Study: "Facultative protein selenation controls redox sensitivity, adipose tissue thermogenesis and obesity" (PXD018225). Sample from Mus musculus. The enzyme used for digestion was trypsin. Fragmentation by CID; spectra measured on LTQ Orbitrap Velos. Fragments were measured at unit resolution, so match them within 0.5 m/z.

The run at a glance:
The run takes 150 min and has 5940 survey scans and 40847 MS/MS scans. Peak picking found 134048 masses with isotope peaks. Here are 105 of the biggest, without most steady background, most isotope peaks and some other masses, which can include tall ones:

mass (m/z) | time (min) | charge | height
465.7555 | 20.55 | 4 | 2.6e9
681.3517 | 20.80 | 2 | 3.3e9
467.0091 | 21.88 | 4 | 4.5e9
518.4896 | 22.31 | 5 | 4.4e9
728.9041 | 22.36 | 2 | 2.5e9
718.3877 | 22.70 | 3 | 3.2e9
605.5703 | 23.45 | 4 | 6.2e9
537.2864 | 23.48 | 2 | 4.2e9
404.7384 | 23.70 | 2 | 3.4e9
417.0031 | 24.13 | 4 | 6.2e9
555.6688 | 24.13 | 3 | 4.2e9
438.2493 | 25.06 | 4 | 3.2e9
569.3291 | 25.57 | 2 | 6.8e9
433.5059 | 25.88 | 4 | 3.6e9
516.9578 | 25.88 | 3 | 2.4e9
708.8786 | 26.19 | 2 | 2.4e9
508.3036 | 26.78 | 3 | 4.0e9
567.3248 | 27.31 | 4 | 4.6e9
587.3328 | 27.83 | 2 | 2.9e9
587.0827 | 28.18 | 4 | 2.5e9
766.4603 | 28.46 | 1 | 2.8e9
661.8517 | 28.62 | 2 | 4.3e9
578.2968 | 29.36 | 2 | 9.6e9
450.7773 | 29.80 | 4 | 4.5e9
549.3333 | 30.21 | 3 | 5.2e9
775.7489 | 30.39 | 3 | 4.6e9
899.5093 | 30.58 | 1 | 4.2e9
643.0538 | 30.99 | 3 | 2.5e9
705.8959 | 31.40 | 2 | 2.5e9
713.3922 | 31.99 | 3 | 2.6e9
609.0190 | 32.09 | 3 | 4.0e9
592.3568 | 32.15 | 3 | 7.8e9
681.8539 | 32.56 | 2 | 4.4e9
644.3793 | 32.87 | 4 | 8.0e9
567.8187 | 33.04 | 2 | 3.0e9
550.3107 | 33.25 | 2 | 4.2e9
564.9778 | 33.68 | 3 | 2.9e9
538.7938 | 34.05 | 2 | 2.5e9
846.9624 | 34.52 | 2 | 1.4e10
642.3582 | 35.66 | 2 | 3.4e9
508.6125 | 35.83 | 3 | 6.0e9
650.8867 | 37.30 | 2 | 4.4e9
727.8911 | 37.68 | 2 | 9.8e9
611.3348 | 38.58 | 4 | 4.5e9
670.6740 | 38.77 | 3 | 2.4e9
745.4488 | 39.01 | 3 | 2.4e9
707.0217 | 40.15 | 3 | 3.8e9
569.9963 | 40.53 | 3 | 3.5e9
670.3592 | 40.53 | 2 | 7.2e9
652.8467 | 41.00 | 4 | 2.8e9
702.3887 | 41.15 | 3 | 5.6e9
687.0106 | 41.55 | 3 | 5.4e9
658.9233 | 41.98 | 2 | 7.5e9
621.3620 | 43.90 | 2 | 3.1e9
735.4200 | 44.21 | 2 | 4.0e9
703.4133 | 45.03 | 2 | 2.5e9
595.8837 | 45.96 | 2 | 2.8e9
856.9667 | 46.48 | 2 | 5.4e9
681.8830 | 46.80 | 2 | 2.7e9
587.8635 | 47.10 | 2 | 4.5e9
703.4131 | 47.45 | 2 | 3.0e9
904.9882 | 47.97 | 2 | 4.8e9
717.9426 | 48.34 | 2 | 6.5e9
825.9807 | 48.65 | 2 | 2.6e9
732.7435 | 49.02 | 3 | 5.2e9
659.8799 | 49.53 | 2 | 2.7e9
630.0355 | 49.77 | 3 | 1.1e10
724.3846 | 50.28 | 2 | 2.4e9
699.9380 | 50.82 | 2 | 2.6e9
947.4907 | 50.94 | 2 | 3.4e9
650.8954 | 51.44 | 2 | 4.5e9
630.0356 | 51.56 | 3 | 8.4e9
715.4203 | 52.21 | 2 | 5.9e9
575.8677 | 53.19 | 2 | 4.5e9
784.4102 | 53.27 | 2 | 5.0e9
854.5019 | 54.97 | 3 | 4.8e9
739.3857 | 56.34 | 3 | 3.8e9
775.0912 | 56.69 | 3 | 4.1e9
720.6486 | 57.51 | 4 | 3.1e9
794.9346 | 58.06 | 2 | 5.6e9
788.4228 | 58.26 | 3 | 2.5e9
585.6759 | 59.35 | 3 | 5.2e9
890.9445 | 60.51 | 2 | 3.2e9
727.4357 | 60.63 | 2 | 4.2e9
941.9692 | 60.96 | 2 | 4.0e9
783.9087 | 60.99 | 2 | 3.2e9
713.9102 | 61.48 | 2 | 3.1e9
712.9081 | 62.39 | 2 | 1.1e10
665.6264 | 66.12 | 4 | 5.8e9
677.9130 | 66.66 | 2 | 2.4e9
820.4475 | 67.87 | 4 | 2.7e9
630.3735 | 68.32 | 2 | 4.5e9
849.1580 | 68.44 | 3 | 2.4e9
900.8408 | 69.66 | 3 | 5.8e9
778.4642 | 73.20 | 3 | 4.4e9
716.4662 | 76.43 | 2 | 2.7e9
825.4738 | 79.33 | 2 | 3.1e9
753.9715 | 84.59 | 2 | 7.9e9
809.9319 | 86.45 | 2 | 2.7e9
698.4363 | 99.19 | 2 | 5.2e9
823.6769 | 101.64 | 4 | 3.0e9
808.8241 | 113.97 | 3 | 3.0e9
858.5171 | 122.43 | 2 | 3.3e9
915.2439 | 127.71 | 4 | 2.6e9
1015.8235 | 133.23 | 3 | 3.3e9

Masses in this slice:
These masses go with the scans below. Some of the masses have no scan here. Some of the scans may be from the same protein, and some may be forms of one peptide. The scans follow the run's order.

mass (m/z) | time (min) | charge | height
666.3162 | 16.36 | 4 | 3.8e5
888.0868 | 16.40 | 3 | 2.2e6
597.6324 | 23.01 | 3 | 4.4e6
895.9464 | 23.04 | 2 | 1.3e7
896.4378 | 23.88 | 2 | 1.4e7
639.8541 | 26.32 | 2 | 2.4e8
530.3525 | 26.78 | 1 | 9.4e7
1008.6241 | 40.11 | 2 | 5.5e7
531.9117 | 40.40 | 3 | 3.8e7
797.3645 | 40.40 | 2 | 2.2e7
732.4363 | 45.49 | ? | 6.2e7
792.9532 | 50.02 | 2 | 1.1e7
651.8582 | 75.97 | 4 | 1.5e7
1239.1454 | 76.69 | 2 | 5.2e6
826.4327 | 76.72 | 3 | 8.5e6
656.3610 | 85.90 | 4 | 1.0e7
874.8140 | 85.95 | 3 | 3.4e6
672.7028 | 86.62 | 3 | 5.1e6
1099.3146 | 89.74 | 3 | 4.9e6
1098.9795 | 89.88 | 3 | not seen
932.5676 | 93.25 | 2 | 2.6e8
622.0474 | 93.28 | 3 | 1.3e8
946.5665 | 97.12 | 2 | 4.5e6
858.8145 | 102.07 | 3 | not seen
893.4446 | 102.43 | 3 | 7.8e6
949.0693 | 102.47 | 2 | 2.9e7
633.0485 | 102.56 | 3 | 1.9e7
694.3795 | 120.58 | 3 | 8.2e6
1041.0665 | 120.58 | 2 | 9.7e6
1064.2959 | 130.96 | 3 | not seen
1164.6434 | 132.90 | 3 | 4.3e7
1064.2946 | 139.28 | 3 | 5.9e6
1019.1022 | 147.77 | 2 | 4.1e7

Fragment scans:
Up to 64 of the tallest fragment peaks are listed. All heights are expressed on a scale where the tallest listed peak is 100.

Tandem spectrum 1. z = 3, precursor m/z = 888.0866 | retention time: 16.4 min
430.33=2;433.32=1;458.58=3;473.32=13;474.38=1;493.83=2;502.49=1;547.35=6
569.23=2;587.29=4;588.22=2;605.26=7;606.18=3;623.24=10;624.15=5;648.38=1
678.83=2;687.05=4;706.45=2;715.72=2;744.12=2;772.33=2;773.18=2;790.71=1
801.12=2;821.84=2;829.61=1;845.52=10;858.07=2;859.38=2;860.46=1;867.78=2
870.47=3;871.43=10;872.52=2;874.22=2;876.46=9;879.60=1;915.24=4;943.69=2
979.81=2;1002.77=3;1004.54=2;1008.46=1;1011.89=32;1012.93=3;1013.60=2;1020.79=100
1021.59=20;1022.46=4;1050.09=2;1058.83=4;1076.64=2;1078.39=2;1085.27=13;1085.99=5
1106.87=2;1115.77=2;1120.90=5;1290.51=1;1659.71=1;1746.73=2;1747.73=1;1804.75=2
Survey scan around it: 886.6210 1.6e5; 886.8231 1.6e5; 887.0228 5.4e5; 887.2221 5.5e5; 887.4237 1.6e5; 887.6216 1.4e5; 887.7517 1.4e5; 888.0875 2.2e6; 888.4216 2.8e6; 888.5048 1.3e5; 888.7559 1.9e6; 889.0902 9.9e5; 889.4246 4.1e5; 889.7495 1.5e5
Leading candidate: TSSFAEPGGGGGGGGGGPGGSASGPGGTGGGK[TMT6plex] 0.99
From: Glycogen synthase kinase-3 alpha (Gsk3a, Q2NL51)
Annotated peaks: {"y26^2+": 1020.79, "y26-18^2+ or y26-17^2+": 1011.89, "y27^2+": 1085.27, "y3-17": 473.32, "b6": 623.24, "b6-18": 605.26, "y4": 547.35, "y28^2+": 1120.90, "b6 iso1": 624.15, "b28^2+": 1058.83, "y15^2+": 687.05, "y23^2+": 915.24, "b6-18 iso1": 606.18, "y8^2+": 430.33, "y24^2+": 943.69, "y8": 859.38, "y19^2+": 801.12, "y8 iso1": 860.46, "b22": 1659.71, "y3-17 iso1": 474.38}

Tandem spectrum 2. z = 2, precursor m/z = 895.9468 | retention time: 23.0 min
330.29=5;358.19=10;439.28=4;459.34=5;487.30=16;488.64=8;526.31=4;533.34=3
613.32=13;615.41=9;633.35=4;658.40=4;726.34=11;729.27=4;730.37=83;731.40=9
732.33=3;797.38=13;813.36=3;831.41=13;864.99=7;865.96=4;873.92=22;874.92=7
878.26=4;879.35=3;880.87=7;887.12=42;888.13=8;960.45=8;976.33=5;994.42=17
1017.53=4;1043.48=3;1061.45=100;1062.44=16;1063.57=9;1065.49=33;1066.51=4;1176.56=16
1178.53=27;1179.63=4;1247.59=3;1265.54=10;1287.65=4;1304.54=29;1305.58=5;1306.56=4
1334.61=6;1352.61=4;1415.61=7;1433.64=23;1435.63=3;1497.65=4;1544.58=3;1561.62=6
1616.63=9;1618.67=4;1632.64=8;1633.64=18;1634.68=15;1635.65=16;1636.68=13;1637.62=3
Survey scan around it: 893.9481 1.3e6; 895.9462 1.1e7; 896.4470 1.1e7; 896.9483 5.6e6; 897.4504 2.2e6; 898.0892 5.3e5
Leading candidate: [TMT6plex]-QEQDTYALSSYTR 0.99
From: Acetyl-CoA acetyltransferase, mitochondrial (Acat1, Q8QZT1)
Annotated peaks: {"y9": 1061.45, "b4": 730.37, "precursor-18^2+": 887.12, "b7": 1065.49, "y11": 1304.54, "b8": 1178.53, "y12": 1433.64, "b6": 994.42, "y9 iso1": 1062.44, "y10": 1176.56, "b2": 487.30, "b5": 831.41, "y5": 613.32, "y7": 797.38, "y6": 726.34, "b1": 358.19, "b9": 1265.54, "b4 iso1": 731.40, "b3": 615.41, "b12": 1616.63, "y8": 960.45, "y12-18": 1415.61, "b10-18": 1334.61, "y11 iso1": 1305.58, "a1": 330.29, "a2": 459.34, "y11-17": 1287.65, "b8 iso1": 1179.63, "y4": 526.31, "b7 iso1": 1066.51, "y3": 439.28, "b10": 1352.61, "b11-18": 1497.65, "y9-18": 1043.48, "b9-18": 1247.59, "b5-18": 813.36}

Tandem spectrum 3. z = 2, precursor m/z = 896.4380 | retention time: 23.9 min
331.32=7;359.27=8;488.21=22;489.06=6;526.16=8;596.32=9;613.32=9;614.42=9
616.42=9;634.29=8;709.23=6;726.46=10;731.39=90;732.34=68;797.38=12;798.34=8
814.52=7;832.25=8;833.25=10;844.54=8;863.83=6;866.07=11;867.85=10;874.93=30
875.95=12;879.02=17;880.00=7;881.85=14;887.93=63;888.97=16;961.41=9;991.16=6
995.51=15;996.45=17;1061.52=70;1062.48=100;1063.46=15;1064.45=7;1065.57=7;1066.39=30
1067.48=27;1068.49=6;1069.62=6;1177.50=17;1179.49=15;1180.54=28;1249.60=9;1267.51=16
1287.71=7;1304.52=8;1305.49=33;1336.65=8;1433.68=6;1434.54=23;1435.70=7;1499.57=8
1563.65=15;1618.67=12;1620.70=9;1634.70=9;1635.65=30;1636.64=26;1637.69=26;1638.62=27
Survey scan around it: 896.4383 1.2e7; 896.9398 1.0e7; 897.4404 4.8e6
Compared with scan 2, this peptide measures about 0.98 Da heavier. The peaks in common include scan 2's y4, y5, y6, y7, y9, y11 and y12.
Leading candidate: [TMT6plex]-Q[Deamidated]EQDTYALSSYTR 0.95
From: Acetyl-CoA acetyltransferase, mitochondrial (Acat1, Q8QZT1)
Annotated peaks: {"b4": 731.39, "y9": 1061.52, "b7": 1066.39, "b2": 488.21, "b6": 995.51, "b8": 1179.49, "y7": 797.38, "y6": 726.46, "y5-17": 596.32, "y5": 613.32, "b3": 616.42, "b9-17": 1249.60, "y4": 526.16, "b10-17": 1336.65, "b11-17": 1499.57, "y11": 1304.52, "b5": 832.25, "b1": 359.27, "a1": 331.32, "b5-18": 814.52, "y11-17": 1287.71, "y6-17": 709.23, "y12": 1433.68, "b2 iso1": 489.06}

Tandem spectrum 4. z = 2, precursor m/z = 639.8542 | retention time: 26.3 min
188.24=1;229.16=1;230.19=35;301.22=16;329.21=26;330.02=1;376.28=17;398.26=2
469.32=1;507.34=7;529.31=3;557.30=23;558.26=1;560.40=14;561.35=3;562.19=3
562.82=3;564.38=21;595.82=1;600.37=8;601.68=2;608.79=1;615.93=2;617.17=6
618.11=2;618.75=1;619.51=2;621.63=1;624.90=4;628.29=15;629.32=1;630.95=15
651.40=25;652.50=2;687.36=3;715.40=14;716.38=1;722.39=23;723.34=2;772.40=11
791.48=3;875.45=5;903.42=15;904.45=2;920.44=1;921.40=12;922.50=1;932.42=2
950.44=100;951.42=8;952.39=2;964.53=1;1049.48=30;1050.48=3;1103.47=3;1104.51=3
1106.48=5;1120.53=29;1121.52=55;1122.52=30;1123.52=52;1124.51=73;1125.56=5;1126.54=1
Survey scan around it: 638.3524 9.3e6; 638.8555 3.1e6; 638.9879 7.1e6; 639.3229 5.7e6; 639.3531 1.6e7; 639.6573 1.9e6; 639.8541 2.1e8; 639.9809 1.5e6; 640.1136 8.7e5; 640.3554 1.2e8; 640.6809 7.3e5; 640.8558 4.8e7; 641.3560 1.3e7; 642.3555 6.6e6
Leading candidate: [TMT6plex]-VC[Nethylmaleimide]ASGMK[TMT6plex] 0.99
From: Acetyl-CoA acetyltransferase, mitochondrial (Acat1, Q8QZT1)
Annotated peaks: {"y6": 950.44, "b1": 329.21, "y4": 651.40, "y5": 722.39, "b2": 557.30, "y3": 564.38, "y1": 376.28, "a1": 301.22, "b6": 903.42, "b3": 628.29, "precursor-18^2+": 630.95, "b4": 715.40, "b5": 772.40, "a3": 600.37, "y6 iso1": 951.42, "y2": 507.34, "a6": 875.45, "a2": 529.31, "a4": 687.36, "y6-18": 932.42, "y5 iso1": 723.34, "b6 iso1": 904.45, "y4 iso1": 652.50, "b4 iso1": 716.38, "b2 iso1": 558.26, "b3 iso1": 629.32}

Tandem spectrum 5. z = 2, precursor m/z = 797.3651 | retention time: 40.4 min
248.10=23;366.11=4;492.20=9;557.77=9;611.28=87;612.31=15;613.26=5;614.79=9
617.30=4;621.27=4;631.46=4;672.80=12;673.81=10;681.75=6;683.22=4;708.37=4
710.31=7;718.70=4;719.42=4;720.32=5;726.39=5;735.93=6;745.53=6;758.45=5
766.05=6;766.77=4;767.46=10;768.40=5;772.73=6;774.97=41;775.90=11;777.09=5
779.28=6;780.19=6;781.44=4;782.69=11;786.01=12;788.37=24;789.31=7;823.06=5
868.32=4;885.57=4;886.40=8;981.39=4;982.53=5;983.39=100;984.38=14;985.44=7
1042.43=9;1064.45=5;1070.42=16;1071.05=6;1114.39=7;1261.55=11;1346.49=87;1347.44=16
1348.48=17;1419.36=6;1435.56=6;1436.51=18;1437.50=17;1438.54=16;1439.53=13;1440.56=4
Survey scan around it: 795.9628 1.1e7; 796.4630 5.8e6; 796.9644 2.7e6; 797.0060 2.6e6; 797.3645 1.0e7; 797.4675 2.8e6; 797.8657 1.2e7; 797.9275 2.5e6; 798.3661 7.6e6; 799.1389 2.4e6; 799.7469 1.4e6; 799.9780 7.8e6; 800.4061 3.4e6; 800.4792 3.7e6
Leading candidate: [TMT6plex]-C[Nethylmaleimide]HWSDMFTGR 0.99
From: Ran GTPase-activating protein 1 (Rangap1, P46061)
Annotated peaks: {"b5": 983.39, "y5": 611.28, "precursor-18^2+": 788.37, "y5 iso1": 612.31, "b5 iso1": 984.38, "b7": 1261.55, "b5^2+": 492.20, "b6^2+": 557.77, "b6": 1114.39, "y8-17": 982.53, "y6": 726.39, "b4": 868.32, "y8-18": 981.39, "y6-18": 708.37}

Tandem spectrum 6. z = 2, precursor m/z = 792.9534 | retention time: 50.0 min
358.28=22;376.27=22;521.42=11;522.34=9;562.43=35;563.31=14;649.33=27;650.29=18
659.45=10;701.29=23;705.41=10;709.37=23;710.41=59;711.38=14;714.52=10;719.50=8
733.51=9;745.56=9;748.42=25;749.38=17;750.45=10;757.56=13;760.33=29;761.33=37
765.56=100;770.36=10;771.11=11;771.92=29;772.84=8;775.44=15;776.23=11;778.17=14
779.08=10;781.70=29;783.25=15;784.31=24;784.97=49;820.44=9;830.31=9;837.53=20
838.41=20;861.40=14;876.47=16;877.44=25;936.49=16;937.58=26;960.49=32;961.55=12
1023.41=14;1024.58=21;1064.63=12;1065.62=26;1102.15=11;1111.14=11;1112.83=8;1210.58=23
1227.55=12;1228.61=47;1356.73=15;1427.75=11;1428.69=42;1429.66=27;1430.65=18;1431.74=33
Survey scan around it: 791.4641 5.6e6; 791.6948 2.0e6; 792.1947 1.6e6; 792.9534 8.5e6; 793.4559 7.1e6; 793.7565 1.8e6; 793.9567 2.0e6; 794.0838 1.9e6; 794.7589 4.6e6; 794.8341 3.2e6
Leading candidate: [TMT6plex]-QYQVQFWK[TMT6plex] 0.99
From: mRNA export factor GLE1 (Gle1, Q8R322)
Annotated peaks: {"y2": 562.43, "b3": 649.33, "b4": 748.42, "y3": 709.37, "y1": 376.27, "b1 or y1-18": 358.28, "y4": 837.53, "b5": 876.47, "y5": 936.49, "y2 iso1": 563.31, "b6": 1023.41, "y6": 1064.63, "y7": 1227.55, "b2": 521.42, "y4-17": 820.44}

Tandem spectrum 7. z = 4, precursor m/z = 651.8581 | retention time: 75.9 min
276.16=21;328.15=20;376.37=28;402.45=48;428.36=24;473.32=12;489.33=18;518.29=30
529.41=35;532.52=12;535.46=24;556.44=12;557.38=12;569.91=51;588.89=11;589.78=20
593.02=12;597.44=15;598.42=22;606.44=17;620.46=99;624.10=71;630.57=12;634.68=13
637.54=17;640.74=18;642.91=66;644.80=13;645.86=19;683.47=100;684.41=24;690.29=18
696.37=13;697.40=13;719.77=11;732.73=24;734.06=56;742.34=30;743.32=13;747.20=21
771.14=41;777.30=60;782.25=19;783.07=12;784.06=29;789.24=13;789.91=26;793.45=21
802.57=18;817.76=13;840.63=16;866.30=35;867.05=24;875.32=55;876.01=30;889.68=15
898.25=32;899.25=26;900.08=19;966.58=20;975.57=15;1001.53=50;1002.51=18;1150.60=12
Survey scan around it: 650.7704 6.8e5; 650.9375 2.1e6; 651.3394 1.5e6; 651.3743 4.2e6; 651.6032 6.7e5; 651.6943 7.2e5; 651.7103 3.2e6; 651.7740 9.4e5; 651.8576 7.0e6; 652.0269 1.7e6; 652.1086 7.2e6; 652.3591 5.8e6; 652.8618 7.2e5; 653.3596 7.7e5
Leading candidate: [TMT6plex]-LTLYD[Dehydrated]IAHTPGVAADLSHIETR 0.85; alternatively [TMT6plex]-LT[Dehydrated]LYDIAHTPGVAADLSHIETR 0.05
From: Malate dehydrogenase, mitochondrial (Mdh2, P08249)
Annotated peaks, taking the likeliest candidate: {"y13^2+ or y19^3+": 683.47, "b9^2+": 620.46, "b20^3+": 777.30, "y14^2+": 734.06, "b15^2+": 875.32, "b8^2+": 569.91, "b7": 1001.53, "a3": 529.41, "y4": 518.29, "y6": 742.34, "y7^2+": 428.36, "y15^3+": 535.46, "y2": 276.16, "b12^2+": 747.20, "b17-18^2+": 966.58, "y5^2+": 328.15, "y15^2+": 802.57, "b7 iso1": 1002.51, "y11^2+": 606.44, "b17^2+": 975.57, "y6 iso1": 743.32, "b11^2+": 697.40, "y12^2+": 634.68, "b3": 557.38}

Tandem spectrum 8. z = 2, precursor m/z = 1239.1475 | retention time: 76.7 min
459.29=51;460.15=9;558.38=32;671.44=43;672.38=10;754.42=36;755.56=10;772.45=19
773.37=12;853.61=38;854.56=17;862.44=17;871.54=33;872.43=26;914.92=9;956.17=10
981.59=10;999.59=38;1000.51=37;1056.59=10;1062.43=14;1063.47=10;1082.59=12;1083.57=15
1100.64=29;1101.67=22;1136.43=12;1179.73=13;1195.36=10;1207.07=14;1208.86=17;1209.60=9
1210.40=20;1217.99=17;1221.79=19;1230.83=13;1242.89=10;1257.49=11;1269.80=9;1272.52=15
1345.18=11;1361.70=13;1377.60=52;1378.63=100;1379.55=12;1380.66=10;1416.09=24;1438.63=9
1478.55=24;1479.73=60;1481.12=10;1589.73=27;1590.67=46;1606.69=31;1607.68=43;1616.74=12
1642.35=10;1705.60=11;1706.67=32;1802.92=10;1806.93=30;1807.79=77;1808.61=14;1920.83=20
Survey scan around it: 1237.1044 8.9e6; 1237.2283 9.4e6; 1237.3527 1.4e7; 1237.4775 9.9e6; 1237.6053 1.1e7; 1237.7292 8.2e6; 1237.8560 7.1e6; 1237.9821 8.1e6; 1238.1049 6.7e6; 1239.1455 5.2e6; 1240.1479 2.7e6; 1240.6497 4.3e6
Leading candidate: [TMT6plex]-NDVITVQTPAFAESVTEGDVR 0.99
From: Dihydrolipoyllysine-residue succinyltransferase component of 2-oxoglutarate dehydrogenase complex, mitochondrial (Dlst, Q9D2G2)
Annotated peaks: {"y13": 1377.60, "b2": 459.29, "b4": 671.44, "y16^2+ or b6-18": 853.61, "b7": 999.59, "b5-18": 754.42, "b6": 871.54, "b3": 558.38, "y15": 1606.69, "y17": 1806.93, "b8": 1100.64, "y15-17": 1589.73, "b8 iso1": 1101.67, "b5": 772.45, "y8": 862.44, "b8-17": 1083.57, "y10": 1062.43, "b9-18": 1179.73, "b5 iso1": 773.37, "b8-18": 1082.59, "b7-18": 981.59, "y10 iso1": 1063.47, "b5-18 iso1": 755.56, "b4 iso1": 672.38, "b2 iso1": 460.15, "y11": 1209.60}

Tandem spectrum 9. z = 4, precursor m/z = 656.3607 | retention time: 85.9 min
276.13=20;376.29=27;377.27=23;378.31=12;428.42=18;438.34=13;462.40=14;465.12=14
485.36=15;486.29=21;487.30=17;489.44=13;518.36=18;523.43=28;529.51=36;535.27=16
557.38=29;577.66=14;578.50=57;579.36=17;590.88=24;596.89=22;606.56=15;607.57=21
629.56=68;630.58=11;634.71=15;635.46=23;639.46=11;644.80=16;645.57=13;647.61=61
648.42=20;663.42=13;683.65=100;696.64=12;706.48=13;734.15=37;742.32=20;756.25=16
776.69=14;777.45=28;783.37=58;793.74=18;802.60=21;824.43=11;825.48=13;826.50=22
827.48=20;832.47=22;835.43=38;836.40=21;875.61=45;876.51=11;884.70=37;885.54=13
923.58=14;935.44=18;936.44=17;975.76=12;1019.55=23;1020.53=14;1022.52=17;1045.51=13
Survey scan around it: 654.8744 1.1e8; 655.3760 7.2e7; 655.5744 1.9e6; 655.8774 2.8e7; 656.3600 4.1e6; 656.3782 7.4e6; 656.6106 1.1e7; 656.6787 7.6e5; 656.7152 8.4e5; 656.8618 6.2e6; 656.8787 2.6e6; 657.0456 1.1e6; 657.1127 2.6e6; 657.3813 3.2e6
Relative to scan 7, this peptide measures about 18.01 Da heavier. The peaks in common include that scan's y2, y4, y6, y7^2+, y11^2+, y12^2+, y14^2+ and y15^2+. Shifted by that mass, divided by the ion's charge: that scan's b7 to 1019.55, b9^2+ to 629.56, b11^2+ to 706.48, b15^2+ to 884.70, b20^3+ to 783.37.
Leading candidate: [TMT6plex]-LTLYDIAHTPGVAADLSHIETR 0.99
From: Malate dehydrogenase, mitochondrial (Mdh2, P08249)
Annotated peaks: {"y13^2+": 683.65, "b9^2+": 629.56, "b20^3+": 783.37, "b15-18^2+": 875.61, "b5": 835.43, "y14^2+": 734.15, "b15^2+": 884.70, "a3 or y15-18^3+": 529.51, "b3": 557.38, "b7": 1019.55, "y15^2+": 802.60, "b5 iso1": 836.40, "y6": 742.32, "y2": 276.13, "y4": 518.36, "y7^2+": 428.42, "y11^2+": 606.56, "y12^2+": 634.71, "b7 iso1": 1020.53, "b11^2+": 706.48}

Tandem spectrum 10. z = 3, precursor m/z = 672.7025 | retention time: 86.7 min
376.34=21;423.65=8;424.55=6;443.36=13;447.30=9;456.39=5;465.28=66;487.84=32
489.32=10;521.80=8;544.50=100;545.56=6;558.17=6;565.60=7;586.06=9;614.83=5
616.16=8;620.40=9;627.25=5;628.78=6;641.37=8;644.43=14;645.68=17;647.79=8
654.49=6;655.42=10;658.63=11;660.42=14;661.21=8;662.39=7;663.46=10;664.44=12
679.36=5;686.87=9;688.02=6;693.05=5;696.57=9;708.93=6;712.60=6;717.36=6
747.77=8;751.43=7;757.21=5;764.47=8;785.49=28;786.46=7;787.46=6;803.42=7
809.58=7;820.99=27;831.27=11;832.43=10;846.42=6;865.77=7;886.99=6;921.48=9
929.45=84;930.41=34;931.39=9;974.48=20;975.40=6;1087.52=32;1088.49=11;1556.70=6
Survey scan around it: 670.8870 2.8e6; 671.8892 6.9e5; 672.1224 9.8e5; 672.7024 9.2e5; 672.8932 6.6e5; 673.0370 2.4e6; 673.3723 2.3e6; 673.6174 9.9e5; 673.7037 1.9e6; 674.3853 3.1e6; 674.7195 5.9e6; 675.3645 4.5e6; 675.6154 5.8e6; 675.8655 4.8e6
Leading candidate: [TMT6plex]-GYLGPEQLPDC[Nethylmaleimide]LK[TMT6plex] 0.99
From: Malate dehydrogenase, mitochondrial (Mdh2, P08249)
Annotated peaks: {"b8^2+": 544.50, "y5": 929.45, "y5^2+": 465.28, "y5 iso1": 930.41, "b8": 1087.52, "b7^2+": 487.84, "b12^2+": 820.99, "y1": 376.34, "b7": 974.48, "b8 iso1": 1088.49, "y2": 489.32, "y4": 832.43, "b4": 620.40, "y7^2+": 586.06, "y6^2+": 521.80, "b6^2+": 423.65, "b11^2+": 764.47, "b7 iso1": 975.40, "b6": 846.42}

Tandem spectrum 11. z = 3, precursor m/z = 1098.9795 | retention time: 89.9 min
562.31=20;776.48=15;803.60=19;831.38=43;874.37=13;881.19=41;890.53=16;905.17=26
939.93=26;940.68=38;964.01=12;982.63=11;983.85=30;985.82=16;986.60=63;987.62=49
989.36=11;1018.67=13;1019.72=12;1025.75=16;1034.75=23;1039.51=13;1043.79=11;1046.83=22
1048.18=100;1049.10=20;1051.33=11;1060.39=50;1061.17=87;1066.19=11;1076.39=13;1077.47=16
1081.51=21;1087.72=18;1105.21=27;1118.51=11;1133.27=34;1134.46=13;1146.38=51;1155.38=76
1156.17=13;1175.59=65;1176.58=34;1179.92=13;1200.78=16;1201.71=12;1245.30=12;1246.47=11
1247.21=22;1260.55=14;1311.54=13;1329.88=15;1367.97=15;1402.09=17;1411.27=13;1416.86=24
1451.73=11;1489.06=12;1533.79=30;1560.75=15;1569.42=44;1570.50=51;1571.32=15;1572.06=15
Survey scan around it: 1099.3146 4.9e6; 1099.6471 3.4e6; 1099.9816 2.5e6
Leading candidate: [TMT6plex]-SK[TMT6plex]EAWDAGK[TMT6plex]FASEITPITISVK[TMT6plex] 0.99
From: Acetyl-CoA acetyltransferase, mitochondrial (Acat1, Q8QZT1)
Annotated peaks: {"b13^2+": 1048.18, "b15^2+": 1155.38, "b6": 1175.59, "y7": 986.60, "b15-18^2+": 1146.38, "b5 or y16^2+": 1060.39, "y7 iso1": 987.62, "b9^2+ or y19^3+": 831.38, "b6 iso1": 1176.58, "b12^2+": 983.85, "b11^2+": 939.93, "y11": 1416.86, "y19^2+": 1247.21, "y3": 562.31, "b3": 803.60, "y8": 1087.72, "y9": 1200.78, "y10": 1329.88, "y5": 776.48, "b17^2+": 1260.55, "b4 or b18^3+": 874.37, "b20^2+": 1411.27, "y20^2+": 1311.54, "y9 iso1": 1201.71, "y17^2+": 1118.51}

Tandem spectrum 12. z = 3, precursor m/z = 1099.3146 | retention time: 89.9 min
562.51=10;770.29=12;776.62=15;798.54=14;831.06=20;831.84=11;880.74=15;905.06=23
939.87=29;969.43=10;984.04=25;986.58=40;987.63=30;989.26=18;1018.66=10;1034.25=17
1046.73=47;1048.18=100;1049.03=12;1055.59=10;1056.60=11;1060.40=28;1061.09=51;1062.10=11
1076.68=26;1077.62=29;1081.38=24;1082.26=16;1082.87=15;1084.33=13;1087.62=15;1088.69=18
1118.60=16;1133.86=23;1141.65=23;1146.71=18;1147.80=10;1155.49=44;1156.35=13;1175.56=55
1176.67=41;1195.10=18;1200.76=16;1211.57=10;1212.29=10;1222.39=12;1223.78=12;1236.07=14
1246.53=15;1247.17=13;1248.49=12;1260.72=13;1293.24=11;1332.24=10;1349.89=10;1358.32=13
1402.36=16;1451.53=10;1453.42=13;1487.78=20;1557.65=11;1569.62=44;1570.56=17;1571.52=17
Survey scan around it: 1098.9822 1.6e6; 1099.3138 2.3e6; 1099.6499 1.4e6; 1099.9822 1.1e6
Leading candidate: [TMT6plex]-SK[TMT6plex]EAWDAGK[TMT6plex]FASEITPITISVK[TMT6plex] with an M+1 precursor 0.99
From: Acetyl-CoA acetyltransferase, mitochondrial (Acat1, Q8QZT1)
Annotated peaks: {"b13^2+": 1048.18, "b6": 1175.56, "y16^2+": 1061.09, "b15^2+": 1155.49, "b6 iso1": 1176.67, "y7": 986.58, "y7 iso1": 987.63, "b11^2+": 939.87, "y12": 1487.78, "b9^2+": 831.06, "y17^2+": 1118.60, "y9": 1200.76, "y8": 1087.62, "y19^2+": 1247.17, "b19-18^2+": 1358.32, "y18^2+": 1211.57}

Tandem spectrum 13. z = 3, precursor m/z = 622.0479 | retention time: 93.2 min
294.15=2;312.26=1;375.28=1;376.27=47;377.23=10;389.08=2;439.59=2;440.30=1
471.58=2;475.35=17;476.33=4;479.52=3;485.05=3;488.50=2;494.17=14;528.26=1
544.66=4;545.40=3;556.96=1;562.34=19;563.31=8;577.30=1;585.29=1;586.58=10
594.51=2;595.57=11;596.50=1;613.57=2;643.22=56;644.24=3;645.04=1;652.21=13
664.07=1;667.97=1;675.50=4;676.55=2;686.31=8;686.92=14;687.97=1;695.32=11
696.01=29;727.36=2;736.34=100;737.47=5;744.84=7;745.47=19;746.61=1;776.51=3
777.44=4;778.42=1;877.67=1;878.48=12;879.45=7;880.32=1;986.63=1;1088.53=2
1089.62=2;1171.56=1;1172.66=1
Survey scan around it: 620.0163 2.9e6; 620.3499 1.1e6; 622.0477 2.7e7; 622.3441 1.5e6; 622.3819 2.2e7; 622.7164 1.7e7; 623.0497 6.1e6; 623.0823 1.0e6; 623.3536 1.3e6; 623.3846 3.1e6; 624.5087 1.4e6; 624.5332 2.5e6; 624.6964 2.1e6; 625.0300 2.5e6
Against scan 11, this peptide measures about 1430.79 Da lighter. Shared peaks include that scan's y3, y5 and y7.
Leading candidate: [TMT6plex]-FASEITPITISVK[TMT6plex] 0.99
From: Acetyl-CoA acetyltransferase, mitochondrial (Acat1, Q8QZT1)
Annotated peaks: {"b10-18^2+": 643.22, "y1": 376.27, "y3": 562.34, "y2": 475.35, "y7^2+": 494.17, "b10^2+": 652.21, "b6": 878.48, "b9^2+": 595.57, "b11^2+": 695.32, "b9-18^2+": 586.58, "y3 iso1": 563.31, "b11-18^2+": 686.31, "b6 iso1": 879.45, "y2 iso1": 476.33, "b5": 777.44, "y4": 675.50, "y5": 776.51, "y7-18^2+": 485.05, "b8": 1088.53, "y4 iso1": 676.55, "y7": 986.63, "b5 iso1": 778.42}

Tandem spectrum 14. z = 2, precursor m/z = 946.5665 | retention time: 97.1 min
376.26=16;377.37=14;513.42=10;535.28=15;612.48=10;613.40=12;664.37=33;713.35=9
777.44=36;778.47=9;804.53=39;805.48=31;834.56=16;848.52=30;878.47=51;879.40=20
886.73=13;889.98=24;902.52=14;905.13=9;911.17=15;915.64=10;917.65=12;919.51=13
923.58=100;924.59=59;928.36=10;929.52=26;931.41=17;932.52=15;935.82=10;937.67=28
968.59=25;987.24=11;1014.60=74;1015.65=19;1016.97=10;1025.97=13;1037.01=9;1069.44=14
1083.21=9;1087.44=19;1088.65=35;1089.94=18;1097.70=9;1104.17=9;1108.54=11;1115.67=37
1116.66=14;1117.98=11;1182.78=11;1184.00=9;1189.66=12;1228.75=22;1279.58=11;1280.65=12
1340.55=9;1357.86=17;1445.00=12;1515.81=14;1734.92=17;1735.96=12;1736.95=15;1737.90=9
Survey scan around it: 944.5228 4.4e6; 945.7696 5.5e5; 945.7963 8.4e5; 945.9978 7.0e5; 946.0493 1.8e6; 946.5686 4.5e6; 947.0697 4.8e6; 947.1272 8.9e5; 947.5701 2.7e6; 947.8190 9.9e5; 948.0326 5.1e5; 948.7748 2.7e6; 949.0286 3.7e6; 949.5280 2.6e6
Relative to scan 13, the neutral mass is about 28.00 Da heavier. Recurring here: that scan's b5, b6, b8 and y1. Moved by the same mass: that scan's y5 to 804.53, y7 to 1014.60.
Leading candidate: [TMT6plex]-FASEITPITIS[Formyl]VK[TMT6plex] 0.80
From: Acetyl-CoA acetyltransferase, mitochondrial (Acat1, Q8QZT1), if the peptide is right
Annotated peaks: {"y7": 1014.60, "b6": 878.47, "y5": 804.53, "y8": 1115.67, "b5": 777.44, "b8": 1088.65, "b4": 664.37, "precursor-18^2+": 937.67, "y9": 1228.75, "b6 iso1": 879.40, "y7 iso1": 1015.65, "y10": 1357.86, "y1": 376.26, "b3": 535.28, "y8 iso1": 1116.66, "y12": 1515.81, "y6": 917.65, "b9": 1189.66, "b5 iso1": 778.47, "y8-18": 1097.70}

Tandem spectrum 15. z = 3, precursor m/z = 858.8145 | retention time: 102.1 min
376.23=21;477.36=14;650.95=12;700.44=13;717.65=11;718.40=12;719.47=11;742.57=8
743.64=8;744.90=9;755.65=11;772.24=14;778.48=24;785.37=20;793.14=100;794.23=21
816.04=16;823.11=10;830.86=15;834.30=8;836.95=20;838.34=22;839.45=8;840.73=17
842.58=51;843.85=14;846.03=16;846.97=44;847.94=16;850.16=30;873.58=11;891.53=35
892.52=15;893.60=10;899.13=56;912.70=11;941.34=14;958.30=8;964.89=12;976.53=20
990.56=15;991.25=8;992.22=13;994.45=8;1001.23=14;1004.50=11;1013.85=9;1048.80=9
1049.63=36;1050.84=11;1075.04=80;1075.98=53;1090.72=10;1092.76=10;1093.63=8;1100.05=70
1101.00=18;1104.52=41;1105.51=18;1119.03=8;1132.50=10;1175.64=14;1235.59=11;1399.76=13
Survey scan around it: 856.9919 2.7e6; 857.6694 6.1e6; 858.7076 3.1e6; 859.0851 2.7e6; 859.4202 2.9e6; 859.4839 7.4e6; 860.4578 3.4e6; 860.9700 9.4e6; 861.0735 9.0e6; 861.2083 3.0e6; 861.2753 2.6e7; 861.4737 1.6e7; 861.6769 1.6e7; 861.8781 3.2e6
Leading candidate: [TMT6plex]-SAFALQEQPVVNAVIDDATK[TMT6plex] 0.99
From: Dihydrolipoyllysine-residue succinyltransferase component of 2-oxoglutarate dehydrogenase complex, mitochondrial (Dlst, Q9D2G2)
Annotated peaks: {"b13^2+": 793.14, "b19^2+": 1100.05, "b15^2+": 899.13, "b14^2+": 842.58, "b8": 1104.52, "b18^2+": 1049.63, "y6": 891.53, "y5": 778.48, "y1": 376.23, "b7": 976.53, "b8 iso1": 1105.51, "y6 iso1": 892.52, "y7": 990.56, "y2": 477.36, "y9": 1175.64, "b11": 1399.76, "b11^2+": 700.44, "b10^2+": 650.95, "y6-18": 873.58}

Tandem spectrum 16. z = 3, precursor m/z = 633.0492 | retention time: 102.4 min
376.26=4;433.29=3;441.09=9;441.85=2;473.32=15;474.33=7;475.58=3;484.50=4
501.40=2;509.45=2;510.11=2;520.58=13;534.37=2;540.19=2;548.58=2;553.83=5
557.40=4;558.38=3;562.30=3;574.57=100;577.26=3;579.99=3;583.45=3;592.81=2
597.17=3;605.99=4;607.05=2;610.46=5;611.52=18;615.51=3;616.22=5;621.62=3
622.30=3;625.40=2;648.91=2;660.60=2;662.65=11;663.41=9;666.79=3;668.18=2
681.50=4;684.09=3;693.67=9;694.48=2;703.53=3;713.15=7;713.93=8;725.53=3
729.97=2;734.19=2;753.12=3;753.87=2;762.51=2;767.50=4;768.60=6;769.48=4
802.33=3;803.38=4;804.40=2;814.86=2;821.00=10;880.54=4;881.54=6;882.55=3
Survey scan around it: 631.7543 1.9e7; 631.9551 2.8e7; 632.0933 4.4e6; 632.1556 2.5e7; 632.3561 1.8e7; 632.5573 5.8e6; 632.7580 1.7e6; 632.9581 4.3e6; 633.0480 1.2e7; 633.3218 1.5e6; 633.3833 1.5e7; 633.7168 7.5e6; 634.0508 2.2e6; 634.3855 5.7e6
Leading candidate: [TMT6plex]-TIIPLISQC[Nethylmaleimide]TPK[TMT6plex] 0.99
From: Malate dehydrogenase, mitochondrial (Mdh2, P08249)
Annotated peaks: {"y3": 574.57, "y2": 473.32, "b9^2+": 662.65, "b6^2+": 441.09, "b6": 880.54, "y1": 376.26, "b5": 767.50, "y4": 802.33}

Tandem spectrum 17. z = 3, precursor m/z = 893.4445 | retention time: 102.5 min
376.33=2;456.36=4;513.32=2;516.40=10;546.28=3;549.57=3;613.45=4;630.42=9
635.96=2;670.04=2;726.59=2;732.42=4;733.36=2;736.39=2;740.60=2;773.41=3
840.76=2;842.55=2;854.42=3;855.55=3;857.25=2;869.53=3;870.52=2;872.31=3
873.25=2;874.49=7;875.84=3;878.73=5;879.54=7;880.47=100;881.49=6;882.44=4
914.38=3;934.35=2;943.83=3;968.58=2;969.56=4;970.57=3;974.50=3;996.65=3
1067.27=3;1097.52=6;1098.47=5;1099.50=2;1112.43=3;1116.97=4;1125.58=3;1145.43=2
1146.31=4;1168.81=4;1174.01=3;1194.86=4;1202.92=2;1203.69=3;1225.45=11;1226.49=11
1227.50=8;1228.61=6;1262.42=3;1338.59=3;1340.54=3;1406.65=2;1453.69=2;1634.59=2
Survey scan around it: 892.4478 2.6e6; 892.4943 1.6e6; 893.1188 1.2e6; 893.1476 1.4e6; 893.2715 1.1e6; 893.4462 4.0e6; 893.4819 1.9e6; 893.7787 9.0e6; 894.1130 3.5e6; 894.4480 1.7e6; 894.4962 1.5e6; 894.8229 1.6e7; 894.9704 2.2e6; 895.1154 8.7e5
Leading candidate: [TMT6plex]-LLGPEDDEELLGAC[Nethylmaleimide]HWVNGTR 0.99
From: NHS-like protein 2 (Nhsl2, B1AXG8)
Annotated peaks: {"y10": 1225.45, "y10 iso1": 1226.49, "y8": 1097.52, "y6": 732.42, "b7": 969.56, "y10^2+": 613.45, "b2": 456.36, "y14^2+": 855.55, "y7": 869.53, "y11": 1338.59, "y5": 546.28, "b16^2+": 1067.27, "b6": 854.42, "y11^2+": 670.04, "b3": 513.32, "b11": 1453.69, "y12^2+": 726.59, "y6 iso1": 733.36}

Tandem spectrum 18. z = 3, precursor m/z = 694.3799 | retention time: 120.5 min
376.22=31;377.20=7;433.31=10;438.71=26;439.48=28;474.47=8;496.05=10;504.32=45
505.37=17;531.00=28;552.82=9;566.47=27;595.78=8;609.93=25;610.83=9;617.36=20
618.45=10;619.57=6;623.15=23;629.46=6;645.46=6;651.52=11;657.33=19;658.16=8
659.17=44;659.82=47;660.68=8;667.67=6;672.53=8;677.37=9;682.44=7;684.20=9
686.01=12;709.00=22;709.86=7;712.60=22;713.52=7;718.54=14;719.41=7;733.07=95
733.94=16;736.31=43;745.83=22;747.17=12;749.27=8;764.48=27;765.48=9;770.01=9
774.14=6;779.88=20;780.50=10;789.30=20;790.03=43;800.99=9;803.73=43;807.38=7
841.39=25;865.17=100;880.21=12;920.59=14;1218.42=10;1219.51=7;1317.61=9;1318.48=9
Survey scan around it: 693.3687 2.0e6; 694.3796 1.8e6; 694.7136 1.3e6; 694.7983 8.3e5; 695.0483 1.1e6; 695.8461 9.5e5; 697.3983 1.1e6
Leading candidate: [TMT6plex]-AFC[Nethylmaleimide]ADQLDVFLQK[TMT6plex] 0.99
From: RNA-binding protein 27 (Rbm27, Q5SFM8)
Annotated peaks: {"b10^2+": 733.07, "y2": 504.32, "b9^2+": 659.17, "y1": 376.22, "y4": 764.48, "b8^2+": 609.93, "y3": 617.36, "b11^2+": 789.30, "y2 iso1": 505.37, "b4": 747.17, "b8": 1218.42, "b6^2+": 496.05, "y3 iso1": 618.45, "b11-18^2+": 780.50, "y4 iso1": 765.48, "b9": 1317.61, "b9 iso1": 1318.48, "y1 iso1": 377.20, "y9^2+": 667.67}

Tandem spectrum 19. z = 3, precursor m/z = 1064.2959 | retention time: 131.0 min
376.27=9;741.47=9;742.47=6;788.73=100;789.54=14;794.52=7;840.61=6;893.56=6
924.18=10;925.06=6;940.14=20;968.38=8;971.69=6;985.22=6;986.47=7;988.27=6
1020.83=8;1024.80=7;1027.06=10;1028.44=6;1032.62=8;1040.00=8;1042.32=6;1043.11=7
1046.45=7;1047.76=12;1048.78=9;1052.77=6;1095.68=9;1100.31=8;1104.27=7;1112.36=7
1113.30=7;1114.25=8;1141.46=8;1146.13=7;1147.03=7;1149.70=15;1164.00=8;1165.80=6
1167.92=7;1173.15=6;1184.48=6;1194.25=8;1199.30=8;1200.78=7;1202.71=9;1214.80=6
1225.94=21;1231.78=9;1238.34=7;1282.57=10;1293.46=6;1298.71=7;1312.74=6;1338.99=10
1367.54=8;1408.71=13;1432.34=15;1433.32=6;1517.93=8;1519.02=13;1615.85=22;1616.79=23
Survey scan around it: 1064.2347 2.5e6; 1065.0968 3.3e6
Leading candidate: [TMT6plex]-VSVLIVQQTDTSDPEK[TMT6plex]VVSAFLK[TMT6plex] 0.99
From: Ran GTPase-activating protein 1 (Rangap1, P46061)
Annotated peaks: {"y10^2+": 788.73, "b13 iso1": 1616.79, "b13": 1615.85, "y18^2+": 1225.94, "y13^2+": 940.14, "b17^2+": 1149.70, "b22^2+": 1408.71, "y20^2+": 1338.99, "y19^2+": 1282.57, "b5": 741.47, "y1": 376.27, "b7": 968.38, "b16^2+": 1100.31, "b18^2+": 1199.30, "y16^2+": 1112.36, "y5": 794.52, "b6": 840.61, "y6": 893.56, "b10": 1312.74}

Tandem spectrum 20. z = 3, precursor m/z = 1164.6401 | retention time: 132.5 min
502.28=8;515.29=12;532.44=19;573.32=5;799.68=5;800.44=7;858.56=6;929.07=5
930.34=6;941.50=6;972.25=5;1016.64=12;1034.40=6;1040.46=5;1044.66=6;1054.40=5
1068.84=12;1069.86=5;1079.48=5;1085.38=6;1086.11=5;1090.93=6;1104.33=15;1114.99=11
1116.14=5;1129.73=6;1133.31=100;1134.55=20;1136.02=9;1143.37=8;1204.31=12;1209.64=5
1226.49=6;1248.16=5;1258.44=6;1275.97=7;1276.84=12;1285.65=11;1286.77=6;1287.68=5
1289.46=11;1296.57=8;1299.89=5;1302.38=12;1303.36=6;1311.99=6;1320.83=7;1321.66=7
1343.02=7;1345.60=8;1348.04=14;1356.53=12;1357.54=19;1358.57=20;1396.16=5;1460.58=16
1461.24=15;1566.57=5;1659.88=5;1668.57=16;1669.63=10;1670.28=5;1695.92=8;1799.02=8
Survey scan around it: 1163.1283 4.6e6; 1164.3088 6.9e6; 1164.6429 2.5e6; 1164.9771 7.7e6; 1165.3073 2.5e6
Leading candidate: [TMT6plex]-AGGSAPEAAGSAEAPLQ[Deamidated]YSLLLQYLVGDK[TMT6plex]R 0.60; alternatively [TMT6plex]-AGGSAPEAAGSAEAPLQYSLLLQ[Deamidated]YLVGDK[TMT6plex]R 0.30
From: Mitochondrial import inner membrane translocase subunit Tim22 (Timm22, Q9CQ85)
Annotated peaks, taking the likeliest candidate: {"y2": 532.44, "y25^2+": 1460.58, "y17^2+": 1104.33, "y19^2+": 1204.31, "y2-17": 515.29, "y16^2+": 1068.84, "b14": 1356.53, "b13": 1285.65, "b17": 1695.92, "b22^2+": 1143.37, "b4": 502.28, "y9": 1320.83, "b9": 941.50, "b13 iso1": 1286.77, "y22^2+": 1311.99, "b11": 1085.38, "b5": 573.32, "y7": 1079.48}

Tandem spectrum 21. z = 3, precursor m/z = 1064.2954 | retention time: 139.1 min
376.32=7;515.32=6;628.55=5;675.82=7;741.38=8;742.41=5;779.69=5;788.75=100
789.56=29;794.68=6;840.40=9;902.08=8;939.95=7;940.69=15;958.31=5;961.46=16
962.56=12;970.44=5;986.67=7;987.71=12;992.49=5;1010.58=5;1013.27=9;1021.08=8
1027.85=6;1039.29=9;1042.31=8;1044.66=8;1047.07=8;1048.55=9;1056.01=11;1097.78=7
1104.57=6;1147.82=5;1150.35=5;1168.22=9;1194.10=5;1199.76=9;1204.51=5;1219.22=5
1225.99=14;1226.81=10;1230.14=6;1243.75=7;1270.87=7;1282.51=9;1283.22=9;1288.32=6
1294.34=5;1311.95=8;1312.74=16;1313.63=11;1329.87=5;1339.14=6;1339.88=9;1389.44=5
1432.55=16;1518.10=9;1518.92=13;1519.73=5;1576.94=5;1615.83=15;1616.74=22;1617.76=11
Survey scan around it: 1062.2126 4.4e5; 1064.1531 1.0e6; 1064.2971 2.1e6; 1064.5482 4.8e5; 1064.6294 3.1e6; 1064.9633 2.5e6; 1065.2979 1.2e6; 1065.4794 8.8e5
The same precursor as scan 19, but 8 min later. Shared peaks include that scan's b6, b10, b13, y1, y10^2+, y13^2+, y18^2+ and y19^2+.
Leading candidate: [TMT6plex]-VSVLIVQQTDTSDPEK[TMT6plex]VVSAFLK[TMT6plex] 0.99
From: Ran GTPase-activating protein 1 (Rangap1, P46061)
Annotated peaks: {"y10^2+": 788.75, "b10": 1312.74, "b13": 1615.83, "y18^2+": 1225.99, "b10 iso1": 1313.63, "y19^2+": 1282.51, "b6": 840.40, "y15-18^2+": 1039.29, "y15^2+": 1048.55, "b5": 741.38, "y1": 376.32, "y13^2+": 939.95, "b3": 515.32, "b4": 628.55, "y20-18^2+": 1329.87, "y7": 992.49}

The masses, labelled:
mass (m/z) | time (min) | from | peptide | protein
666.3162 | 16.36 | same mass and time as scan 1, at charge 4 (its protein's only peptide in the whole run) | TSSFAEPGGGGGGGGGGPGGSASGPGGTGGGK[TMT6plex] | Gsk3a (rests on one peptide)
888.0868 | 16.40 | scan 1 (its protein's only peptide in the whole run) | TSSFAEPGGGGGGGGGGPGGSASGPGGTGGGK[TMT6plex] | Gsk3a (rests on one peptide)
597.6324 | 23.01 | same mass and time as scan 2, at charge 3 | [TMT6plex]-QEQDTYALSSYTR | Acat1
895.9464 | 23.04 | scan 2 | [TMT6plex]-QEQDTYALSSYTR | Acat1
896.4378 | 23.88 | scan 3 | [TMT6plex]-Q[Deamidated]EQDTYALSSYTR | Acat1
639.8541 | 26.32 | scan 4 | [TMT6plex]-VC[Nethylmaleimide]ASGMK[TMT6plex] | Acat1
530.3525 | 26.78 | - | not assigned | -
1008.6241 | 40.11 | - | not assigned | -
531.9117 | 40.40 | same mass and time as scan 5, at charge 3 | [TMT6plex]-C[Nethylmaleimide]HWSDMFTGR | Rangap1
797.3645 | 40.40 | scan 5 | [TMT6plex]-C[Nethylmaleimide]HWSDMFTGR | Rangap1
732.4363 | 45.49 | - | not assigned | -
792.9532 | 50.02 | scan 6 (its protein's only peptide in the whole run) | [TMT6plex]-QYQVQFWK[TMT6plex] | Gle1 (rests on one peptide)
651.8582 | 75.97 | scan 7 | [TMT6plex]-LTLYD[Dehydrated]IAHTPGVAADLSHIETR (site uncertain) | Mdh2
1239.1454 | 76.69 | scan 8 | [TMT6plex]-NDVITVQTPAFAESVTEGDVR | Dlst
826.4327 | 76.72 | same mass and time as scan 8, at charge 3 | [TMT6plex]-NDVITVQTPAFAESVTEGDVR | Dlst
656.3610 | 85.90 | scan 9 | [TMT6plex]-LTLYDIAHTPGVAADLSHIETR | Mdh2
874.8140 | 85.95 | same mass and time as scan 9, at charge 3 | [TMT6plex]-LTLYDIAHTPGVAADLSHIETR | Mdh2
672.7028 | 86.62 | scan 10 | [TMT6plex]-GYLGPEQLPDC[Nethylmaleimide]LK[TMT6plex] | Mdh2
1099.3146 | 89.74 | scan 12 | [TMT6plex]-SK[TMT6plex]EAWDAGK[TMT6plex]FASEITPITISVK[TMT6plex] with an M+1 precursor | Acat1
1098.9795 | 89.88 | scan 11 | [TMT6plex]-SK[TMT6plex]EAWDAGK[TMT6plex]FASEITPITISVK[TMT6plex] | Acat1
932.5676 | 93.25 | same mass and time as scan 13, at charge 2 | [TMT6plex]-FASEITPITISVK[TMT6plex] | Acat1
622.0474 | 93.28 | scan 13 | [TMT6plex]-FASEITPITISVK[TMT6plex] | Acat1
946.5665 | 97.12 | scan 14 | [TMT6plex]-FASEITPITIS[Formyl]VK[TMT6plex] (uncertain) | Acat1, if the peptide is right
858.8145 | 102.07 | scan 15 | [TMT6plex]-SAFALQEQPVVNAVIDDATK[TMT6plex] | Dlst
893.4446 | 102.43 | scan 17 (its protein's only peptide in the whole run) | [TMT6plex]-LLGPEDDEELLGAC[Nethylmaleimide]HWVNGTR | Nhsl2 (rests on one peptide)
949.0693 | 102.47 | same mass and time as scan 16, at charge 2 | [TMT6plex]-TIIPLISQC[Nethylmaleimide]TPK[TMT6plex] | Mdh2
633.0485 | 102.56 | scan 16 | [TMT6plex]-TIIPLISQC[Nethylmaleimide]TPK[TMT6plex] | Mdh2
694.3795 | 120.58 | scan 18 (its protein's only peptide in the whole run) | [TMT6plex]-AFC[Nethylmaleimide]ADQLDVFLQK[TMT6plex] | Rbm27 (rests on one peptide)
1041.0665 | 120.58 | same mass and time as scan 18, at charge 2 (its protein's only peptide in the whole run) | [TMT6plex]-AFC[Nethylmaleimide]ADQLDVFLQK[TMT6plex] | Rbm27 (rests on one peptide)
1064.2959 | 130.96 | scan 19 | [TMT6plex]-VSVLIVQQTDTSDPEK[TMT6plex]VVSAFLK[TMT6plex] | Rangap1
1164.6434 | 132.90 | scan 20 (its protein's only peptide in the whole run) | [TMT6plex]-AGGSAPEAAGSAEAPLQ[Deamidated]YSLLLQYLVGDK[TMT6plex]R (site uncertain) | Timm22 (rests on one peptide)
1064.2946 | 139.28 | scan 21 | [TMT6plex]-VSVLIVQQTDTSDPEK[TMT6plex]VVSAFLK[TMT6plex] | Rangap1
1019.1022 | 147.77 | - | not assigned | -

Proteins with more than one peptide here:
- Scans 2, 3, 4, 11, 12 and 13: 4 peptides of Acetyl-CoA acetyltransferase, mitochondrial (Acat1, Q8QZT1). These scans cover residues 122-128 and 206-240 of its 424 residues. Scan 14 may belong here too.
- Scans 5, 19 and 21: 2 peptides of Ran GTPase-activating protein 1 (Rangap1, P46061). These scans cover residues 82-91 and 455-477 of its 589 residues.
- Scans 7, 9, 10 and 16: 3 peptides of Malate dehydrogenase, mitochondrial (Mdh2, P08249). These scans cover residues 53-74, 79-91 and 204-215 of its 338 residues.
- Scans 8 and 15: 2 peptides of Dihydrolipoyllysine-residue succinyltransferase component of 2-oxoglutarate dehydrogenase complex, mitochondrial (Dlst, Q9D2G2). These scans cover residues 69-89 and 289-308 of its 454 residues.